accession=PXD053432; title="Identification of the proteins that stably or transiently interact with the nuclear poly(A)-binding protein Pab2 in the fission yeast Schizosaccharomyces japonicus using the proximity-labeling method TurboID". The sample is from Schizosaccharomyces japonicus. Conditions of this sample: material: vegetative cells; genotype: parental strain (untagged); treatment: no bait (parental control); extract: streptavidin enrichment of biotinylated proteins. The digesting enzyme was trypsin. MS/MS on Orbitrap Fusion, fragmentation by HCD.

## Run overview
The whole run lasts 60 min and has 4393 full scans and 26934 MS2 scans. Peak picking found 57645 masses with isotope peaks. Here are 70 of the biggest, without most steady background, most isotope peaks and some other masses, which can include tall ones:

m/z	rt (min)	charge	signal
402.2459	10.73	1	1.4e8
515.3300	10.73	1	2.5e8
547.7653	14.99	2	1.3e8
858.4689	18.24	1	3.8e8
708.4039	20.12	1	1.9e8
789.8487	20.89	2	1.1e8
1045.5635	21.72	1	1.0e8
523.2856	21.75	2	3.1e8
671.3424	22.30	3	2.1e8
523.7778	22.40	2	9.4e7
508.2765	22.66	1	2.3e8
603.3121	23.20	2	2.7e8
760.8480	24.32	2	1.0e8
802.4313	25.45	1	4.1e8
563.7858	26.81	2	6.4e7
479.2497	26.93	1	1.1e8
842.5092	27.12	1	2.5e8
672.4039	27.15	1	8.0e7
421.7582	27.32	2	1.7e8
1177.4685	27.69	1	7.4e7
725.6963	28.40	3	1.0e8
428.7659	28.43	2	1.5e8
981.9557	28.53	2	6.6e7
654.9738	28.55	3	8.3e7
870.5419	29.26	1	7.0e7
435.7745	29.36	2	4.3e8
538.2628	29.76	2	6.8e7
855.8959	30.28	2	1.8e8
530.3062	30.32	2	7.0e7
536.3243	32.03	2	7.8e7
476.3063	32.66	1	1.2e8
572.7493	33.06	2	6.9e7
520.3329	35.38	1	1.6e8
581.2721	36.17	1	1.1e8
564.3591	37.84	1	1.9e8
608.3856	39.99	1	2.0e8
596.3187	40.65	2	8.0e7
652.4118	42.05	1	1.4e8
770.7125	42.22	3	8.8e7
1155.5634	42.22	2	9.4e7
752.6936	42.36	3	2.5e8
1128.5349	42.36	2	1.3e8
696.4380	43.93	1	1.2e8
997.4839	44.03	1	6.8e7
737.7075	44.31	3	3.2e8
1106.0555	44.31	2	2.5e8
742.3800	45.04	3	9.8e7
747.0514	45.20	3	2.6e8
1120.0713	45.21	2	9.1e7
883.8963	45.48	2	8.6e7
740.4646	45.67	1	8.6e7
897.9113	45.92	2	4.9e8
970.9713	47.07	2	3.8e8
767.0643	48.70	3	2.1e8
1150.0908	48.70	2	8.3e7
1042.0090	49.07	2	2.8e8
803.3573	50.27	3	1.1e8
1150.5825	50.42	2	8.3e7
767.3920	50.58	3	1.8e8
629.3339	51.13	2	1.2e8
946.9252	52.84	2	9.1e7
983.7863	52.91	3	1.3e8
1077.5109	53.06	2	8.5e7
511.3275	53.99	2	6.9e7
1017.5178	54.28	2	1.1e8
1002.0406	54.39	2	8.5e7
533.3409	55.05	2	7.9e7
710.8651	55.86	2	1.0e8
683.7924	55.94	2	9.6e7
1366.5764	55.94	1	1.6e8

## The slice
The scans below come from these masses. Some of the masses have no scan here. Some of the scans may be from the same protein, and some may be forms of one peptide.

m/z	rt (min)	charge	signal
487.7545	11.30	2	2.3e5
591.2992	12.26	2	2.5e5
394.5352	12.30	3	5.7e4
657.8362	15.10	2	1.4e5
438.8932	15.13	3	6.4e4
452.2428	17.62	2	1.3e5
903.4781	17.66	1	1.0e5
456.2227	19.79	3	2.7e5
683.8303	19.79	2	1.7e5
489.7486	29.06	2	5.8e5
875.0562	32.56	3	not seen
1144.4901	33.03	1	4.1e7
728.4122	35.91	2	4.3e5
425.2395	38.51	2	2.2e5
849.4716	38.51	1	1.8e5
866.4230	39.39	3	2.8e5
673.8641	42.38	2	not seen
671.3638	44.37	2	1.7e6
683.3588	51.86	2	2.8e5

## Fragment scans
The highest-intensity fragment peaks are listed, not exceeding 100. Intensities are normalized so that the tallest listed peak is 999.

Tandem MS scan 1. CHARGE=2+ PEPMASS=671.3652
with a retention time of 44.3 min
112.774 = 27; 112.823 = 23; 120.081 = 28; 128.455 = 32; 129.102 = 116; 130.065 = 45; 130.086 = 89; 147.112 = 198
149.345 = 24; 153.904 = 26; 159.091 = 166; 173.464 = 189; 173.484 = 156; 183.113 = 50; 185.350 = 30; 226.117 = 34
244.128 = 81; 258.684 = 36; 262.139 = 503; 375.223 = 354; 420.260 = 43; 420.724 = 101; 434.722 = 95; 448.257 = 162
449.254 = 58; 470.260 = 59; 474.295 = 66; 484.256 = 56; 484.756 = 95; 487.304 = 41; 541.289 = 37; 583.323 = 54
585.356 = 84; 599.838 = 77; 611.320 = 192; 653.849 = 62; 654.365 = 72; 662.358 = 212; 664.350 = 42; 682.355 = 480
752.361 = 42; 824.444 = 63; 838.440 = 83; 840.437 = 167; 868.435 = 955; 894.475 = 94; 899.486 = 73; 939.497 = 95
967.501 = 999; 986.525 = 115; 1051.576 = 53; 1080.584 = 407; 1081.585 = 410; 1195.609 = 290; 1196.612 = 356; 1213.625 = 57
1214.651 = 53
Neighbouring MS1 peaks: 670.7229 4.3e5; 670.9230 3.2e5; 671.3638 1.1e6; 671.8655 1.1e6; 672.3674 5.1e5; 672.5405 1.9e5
Potential peptides: no peptide assigned

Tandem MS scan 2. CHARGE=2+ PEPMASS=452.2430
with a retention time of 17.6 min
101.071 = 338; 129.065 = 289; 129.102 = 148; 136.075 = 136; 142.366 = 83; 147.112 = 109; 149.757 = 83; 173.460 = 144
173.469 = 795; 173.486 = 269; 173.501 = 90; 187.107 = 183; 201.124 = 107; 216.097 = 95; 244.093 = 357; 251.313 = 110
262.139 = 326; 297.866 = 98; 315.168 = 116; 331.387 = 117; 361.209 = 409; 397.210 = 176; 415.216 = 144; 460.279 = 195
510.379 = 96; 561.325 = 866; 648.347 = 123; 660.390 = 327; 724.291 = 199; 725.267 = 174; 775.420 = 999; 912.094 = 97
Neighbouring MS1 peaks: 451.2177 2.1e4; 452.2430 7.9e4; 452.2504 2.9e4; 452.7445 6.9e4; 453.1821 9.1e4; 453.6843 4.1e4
Potential peptides: {"GADVTVVDK": "99%"}
Peak labels: 101.071: a2+ | 129.065: b2+ | 129.102: y1-H2O+ | 147.112: y1+ | 201.124: internal VT | 216.097: a3+ | 244.093: b3+ | 262.139: y2+ | 361.209: y3+ | 415.216: y8-NH3++ | 460.279: y4+ | 561.325: y5+ | 660.390: y6+ | 775.420: y7+

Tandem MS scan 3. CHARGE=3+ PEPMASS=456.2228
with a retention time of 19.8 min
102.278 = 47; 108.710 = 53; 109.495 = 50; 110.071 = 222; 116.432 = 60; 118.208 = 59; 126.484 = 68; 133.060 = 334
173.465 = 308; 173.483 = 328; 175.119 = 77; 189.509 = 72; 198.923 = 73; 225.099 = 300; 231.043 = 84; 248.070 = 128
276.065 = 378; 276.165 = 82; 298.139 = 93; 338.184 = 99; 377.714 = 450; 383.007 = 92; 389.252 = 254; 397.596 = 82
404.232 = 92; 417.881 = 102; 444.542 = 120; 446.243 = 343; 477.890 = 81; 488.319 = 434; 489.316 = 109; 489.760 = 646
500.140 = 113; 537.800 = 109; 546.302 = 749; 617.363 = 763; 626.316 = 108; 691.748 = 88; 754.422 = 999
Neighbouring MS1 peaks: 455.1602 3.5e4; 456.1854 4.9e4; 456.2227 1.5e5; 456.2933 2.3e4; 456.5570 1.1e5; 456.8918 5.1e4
Potential peptides: {"DC[Carbamidomethyl]LSHHEVLTR": "99%"}
Peak labels: 110.071: imm H | 175.119: y1+ | 225.099: internal SH | 248.070: a2+ | 276.065: b2+ | 276.165: y2+ | 338.184: internal LSH | 377.714: y6++ | 389.252: y3+ | 417.881: y10+++ | 446.243: y7++ | 488.319: y4+ | 489.760: y8++ | 546.302: y9++ | 617.363: y5+ | 626.316: y10++ | 754.422: y6+

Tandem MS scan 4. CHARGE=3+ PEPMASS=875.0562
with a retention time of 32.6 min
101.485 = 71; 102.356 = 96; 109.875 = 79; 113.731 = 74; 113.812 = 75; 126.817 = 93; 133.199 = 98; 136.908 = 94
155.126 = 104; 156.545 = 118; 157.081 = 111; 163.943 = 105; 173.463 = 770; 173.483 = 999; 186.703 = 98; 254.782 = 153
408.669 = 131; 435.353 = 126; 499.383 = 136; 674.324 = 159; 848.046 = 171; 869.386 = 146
Potential peptides: no confident match

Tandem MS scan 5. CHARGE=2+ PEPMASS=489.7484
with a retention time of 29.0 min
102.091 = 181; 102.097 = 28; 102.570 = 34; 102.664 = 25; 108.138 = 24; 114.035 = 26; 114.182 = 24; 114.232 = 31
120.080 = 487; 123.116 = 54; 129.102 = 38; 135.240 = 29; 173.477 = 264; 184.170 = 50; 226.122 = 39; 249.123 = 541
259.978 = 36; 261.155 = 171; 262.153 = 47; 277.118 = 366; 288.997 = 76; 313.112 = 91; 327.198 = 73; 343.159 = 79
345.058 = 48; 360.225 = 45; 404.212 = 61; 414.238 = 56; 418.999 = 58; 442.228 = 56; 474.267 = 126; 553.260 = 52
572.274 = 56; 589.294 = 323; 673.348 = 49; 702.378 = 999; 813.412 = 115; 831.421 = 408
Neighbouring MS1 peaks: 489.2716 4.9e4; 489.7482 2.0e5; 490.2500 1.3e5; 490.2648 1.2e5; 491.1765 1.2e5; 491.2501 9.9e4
Potential peptides: {"FELDNVNK": "99%"}
Peak labels: 120.080: imm F | 129.102: y1-H2O+ | 249.123: a2+ | 261.155: y2+ | 277.118: b2+ | 343.159: internal LDN | 360.225: y3+ | 442.228: internal LDNV | 474.267: y4+ | 589.294: y5+ | 702.378: y6+ | 813.412: y7-H2O+ | 831.421: y7+

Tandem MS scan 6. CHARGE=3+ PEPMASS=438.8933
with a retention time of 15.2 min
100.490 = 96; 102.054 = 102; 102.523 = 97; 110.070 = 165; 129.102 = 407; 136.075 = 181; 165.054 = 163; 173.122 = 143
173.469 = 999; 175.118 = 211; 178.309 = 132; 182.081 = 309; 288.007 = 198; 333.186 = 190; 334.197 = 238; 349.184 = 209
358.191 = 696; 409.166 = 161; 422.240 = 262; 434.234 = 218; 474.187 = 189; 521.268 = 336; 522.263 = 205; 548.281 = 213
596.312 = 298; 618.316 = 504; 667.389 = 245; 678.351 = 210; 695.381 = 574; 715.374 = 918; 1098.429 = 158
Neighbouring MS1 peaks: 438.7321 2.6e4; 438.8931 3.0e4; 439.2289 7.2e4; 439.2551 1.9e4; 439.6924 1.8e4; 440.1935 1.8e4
Potential peptides: {"ENEVKPPSTTGR": "99%"}
Peak labels: 102.054: a1+ | 175.118: y1+ | 333.186: y3+ | 349.184: b6++ | 358.191: y7++ | 422.240: y8++ | 434.234: y4+ | 521.268: y5+ | 618.316: y6+ | 715.374: y7+

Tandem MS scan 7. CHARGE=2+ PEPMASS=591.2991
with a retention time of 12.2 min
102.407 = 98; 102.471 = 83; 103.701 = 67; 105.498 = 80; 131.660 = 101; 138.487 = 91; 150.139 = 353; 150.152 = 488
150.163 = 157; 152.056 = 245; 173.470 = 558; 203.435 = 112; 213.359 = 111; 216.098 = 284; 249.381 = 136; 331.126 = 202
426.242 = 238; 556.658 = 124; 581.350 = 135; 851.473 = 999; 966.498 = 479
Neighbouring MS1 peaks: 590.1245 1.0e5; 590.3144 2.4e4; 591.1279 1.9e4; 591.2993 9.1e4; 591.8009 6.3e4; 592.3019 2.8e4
Potential peptides: {"SQDPAGQHLTK": "60%", "none of these": "40%"}
Peak labels: 216.098: b2+ | 331.126: b3+ | 426.242: y8++ | 851.473: y8+ | 966.498: y9+

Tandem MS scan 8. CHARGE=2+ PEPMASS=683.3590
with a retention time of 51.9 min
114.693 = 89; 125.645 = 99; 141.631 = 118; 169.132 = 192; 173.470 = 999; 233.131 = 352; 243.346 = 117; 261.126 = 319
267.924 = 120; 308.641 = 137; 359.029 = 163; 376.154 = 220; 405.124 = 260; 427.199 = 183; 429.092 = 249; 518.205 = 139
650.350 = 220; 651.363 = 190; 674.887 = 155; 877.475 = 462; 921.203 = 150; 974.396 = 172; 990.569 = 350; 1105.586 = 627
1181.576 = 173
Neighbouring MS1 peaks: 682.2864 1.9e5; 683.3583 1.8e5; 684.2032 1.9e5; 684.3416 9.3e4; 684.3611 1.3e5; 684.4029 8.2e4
Potential peptides: {"M[Oxidation]LDINLFQVEK": "90%"}
Peak labels: 233.131: a2+ | 261.126: b2+ | 376.154: b3+ | 650.350: y5+ | 877.475: y7+ | 990.569: y8+ | 1105.586: y9+

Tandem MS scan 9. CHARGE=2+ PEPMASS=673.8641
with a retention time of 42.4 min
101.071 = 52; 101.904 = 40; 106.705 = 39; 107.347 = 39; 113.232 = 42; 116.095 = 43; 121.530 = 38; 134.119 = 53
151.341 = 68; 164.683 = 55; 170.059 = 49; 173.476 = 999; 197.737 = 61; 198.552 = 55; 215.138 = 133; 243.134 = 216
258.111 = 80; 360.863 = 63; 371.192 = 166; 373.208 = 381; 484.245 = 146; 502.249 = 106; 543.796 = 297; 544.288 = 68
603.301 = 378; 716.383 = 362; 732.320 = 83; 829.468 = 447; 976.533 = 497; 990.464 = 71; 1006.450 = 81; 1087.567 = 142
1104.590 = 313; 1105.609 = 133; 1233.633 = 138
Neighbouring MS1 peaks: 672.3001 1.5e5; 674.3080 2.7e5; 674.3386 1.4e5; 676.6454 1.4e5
Potential peptides: {"IEQFLLTEPEK": "99%"}
Peak labels: 101.071: imm Q | 215.138: a2+ | 243.134: b2+ | 258.111: internal EQ | 371.192: b3+ | 373.208: y3+ | 484.245: y4-H2O+ | 502.249: y4+ | 543.796: y9-H2O++ | 544.288: y9-NH3++ | 603.301: y5+ | 716.383: y6+ | 829.468: y7+ | 976.533: y8+ | 1087.567: y9-NH3+ | 1104.590: y9+ | 1233.633: y10+

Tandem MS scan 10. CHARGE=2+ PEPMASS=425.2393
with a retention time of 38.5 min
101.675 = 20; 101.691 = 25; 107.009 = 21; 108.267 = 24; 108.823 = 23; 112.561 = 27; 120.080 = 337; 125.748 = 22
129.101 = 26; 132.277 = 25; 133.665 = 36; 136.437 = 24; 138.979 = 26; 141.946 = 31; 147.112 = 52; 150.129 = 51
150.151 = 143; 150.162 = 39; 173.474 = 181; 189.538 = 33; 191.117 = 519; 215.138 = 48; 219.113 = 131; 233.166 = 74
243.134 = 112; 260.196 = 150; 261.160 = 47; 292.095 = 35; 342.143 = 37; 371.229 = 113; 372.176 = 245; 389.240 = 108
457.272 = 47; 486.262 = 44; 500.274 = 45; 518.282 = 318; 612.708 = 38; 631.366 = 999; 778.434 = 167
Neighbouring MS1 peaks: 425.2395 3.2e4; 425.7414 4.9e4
Potential peptides: {"AFLEELK": "99%"}
Peak labels: 120.080: imm F | 129.101: y1-H2O+ | 147.112: y1+ | 191.117: a2+ | 215.138: internal LE-CO | 219.113: b2+ | 233.166: internal FL-CO | 243.134: internal LE | 260.196: y2+ | 261.160: internal FL | 371.229: y3-H2O+ | 372.176: internal LEE | 389.240: y3+ | 500.274: y4-H2O+ | 518.282: y4+ | 631.366: y5+ | 778.434: y6+

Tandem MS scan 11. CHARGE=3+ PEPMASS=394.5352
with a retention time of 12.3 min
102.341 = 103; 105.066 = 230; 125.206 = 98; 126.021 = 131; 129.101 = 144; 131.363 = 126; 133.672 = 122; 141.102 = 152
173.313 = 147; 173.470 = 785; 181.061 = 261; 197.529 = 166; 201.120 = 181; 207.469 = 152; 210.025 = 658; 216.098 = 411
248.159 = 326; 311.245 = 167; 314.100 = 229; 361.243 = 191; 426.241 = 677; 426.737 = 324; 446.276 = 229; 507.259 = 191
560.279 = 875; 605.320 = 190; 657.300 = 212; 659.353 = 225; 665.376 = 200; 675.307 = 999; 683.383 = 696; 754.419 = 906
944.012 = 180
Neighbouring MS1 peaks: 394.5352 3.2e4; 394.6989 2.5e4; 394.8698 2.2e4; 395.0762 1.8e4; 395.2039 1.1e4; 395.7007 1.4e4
Potential peptides: {"SQDPAGQHLTK": "99%"}
Peak labels: 129.101: y1-H2O+ | 216.098: b2+ | 248.159: y2+ | 314.100: b3-NH3+ | 361.243: y3+ | 426.241: y8++ | 665.376: y6-H2O+ | 683.383: y6+ | 754.419: y7+

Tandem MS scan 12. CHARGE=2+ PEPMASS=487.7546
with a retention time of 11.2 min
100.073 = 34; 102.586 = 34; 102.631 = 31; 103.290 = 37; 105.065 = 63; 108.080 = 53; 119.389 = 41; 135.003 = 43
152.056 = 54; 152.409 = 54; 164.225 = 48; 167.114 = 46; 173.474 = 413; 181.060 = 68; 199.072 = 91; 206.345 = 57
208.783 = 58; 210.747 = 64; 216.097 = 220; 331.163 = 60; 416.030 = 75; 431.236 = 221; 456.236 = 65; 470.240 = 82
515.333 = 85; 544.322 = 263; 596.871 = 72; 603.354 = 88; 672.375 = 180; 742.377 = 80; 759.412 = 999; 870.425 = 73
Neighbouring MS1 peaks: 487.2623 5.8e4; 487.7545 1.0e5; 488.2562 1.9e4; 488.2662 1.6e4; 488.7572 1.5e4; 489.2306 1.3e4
Potential peptides: {"SQSQINAAR": "99%"}
Peak labels: 199.072: b2-NH3+ | 216.097: b2+ | 431.236: y4+ | 544.322: y5+ | 672.375: y6+ | 742.377: y7-NH3+ | 759.412: y7+

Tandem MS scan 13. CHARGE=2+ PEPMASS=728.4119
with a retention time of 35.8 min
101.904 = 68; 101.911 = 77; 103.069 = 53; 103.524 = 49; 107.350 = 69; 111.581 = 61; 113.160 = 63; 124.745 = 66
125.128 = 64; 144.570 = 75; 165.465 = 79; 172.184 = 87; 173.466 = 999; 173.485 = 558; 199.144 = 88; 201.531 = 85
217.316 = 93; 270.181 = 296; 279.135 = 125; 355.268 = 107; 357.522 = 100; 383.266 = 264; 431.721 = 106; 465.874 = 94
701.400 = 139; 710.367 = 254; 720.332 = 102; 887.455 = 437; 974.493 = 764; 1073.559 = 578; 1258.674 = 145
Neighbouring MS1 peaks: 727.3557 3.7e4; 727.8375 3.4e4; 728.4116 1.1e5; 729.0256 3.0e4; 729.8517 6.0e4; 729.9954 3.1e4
Potential peptides: {"VVAIVSGELNNAAAK": "90%"}
Peak labels: 199.144: b2+ | 270.181: b3+ | 355.268: a4+ | 383.266: b4+ | 701.400: y7+ | 887.455: y9+ | 974.493: y10+ | 1073.559: y11+

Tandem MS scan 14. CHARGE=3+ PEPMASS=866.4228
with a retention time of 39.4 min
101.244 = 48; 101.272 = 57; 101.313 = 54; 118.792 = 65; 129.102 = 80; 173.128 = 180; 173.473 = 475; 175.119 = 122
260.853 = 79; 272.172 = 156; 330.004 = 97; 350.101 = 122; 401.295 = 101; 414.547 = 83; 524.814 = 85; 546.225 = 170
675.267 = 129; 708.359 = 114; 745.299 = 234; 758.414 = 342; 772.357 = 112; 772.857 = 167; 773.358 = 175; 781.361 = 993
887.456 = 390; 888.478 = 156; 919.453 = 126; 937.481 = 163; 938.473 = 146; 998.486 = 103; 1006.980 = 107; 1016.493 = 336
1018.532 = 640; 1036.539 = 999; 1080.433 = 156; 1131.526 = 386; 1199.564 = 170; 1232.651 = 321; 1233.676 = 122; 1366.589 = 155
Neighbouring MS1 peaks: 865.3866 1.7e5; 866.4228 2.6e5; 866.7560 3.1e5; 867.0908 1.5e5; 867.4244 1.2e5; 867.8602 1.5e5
Potential peptides: {"TVGNIVHESVPVSM[Oxidation]DEENNELIR": "90%"}
Peak labels: 173.128: a2+ | 175.119: y1+ | 350.101: internal SM[Oxidation]D | 546.225: internal PVSM[Oxidation]D | 675.267: internal PVSM[Oxidation]DE | 758.414: y6+ | 772.357: y13-H2O++ | 772.857: y13-H2O++ iso1 | 773.358: y13-H2O++ iso2 | 781.361: y13++ | 887.456: y7+ | 919.453: b9-H2O+ | 937.481: b9+ | 998.486: y8-H2O+ | 1016.493: y8+ | 1018.532: b10-H2O+ | 1036.539: b10+ | 1131.526: y9+ | 1232.651: b12+

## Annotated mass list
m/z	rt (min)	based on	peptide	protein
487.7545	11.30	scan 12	SQSQINAAR	mbf1
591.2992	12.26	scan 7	SQDPAGQHLTK (uncertain)	mbf1, if the peptide is right
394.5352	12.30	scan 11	SQDPAGQHLTK	mbf1
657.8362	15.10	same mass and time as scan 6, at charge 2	ENEVKPPSTTGR	mbf1
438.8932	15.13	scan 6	ENEVKPPSTTGR	mbf1
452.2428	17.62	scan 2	GADVTVVDK	srs1
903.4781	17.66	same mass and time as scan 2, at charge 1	GADVTVVDK	srs1
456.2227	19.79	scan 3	DC[Carbamidomethyl]LSHHEVLTR	srs1
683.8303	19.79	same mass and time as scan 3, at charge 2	DC[Carbamidomethyl]LSHHEVLTR	srs1
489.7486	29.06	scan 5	FELDNVNK	srs1
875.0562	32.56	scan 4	no label	-
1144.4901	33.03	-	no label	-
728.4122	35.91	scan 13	VVAIVSGELNNAAAK	srs1
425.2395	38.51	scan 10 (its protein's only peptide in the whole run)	AFLEELK	Golgi apparatus membrane protein TVP18 (B6K017) (rests on one peptide)
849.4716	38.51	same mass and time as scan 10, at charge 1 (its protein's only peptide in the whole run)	AFLEELK	Golgi apparatus membrane protein TVP18 (B6K017) (rests on one peptide)
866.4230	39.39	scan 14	TVGNIVHESVPVSM[Oxidation]DEENNELIR	srs1
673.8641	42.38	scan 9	IEQFLLTEPEK	srs1
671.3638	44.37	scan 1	no label	-
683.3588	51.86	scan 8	M[Oxidation]LDINLFQVEK	srs1

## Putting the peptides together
- Scans 2, 3, 5, 8, 9, 13 and 14: 7 peptides of Serine--tRNA ligase, cytoplasmic (srs1, B6K7P5). These scans cover residues 1-11, 26-34, 47-54, 107-129, 142-152, 293-303 and 328-342 of its 451 residues.
- Scans 6, 11 and 12: 3 peptides of Transcriptional coactivator (mbf1, B6JV65). These scans cover residues 25-33, 51-61 and 65-76 of its 148 residues. Scan 7 may belong here too.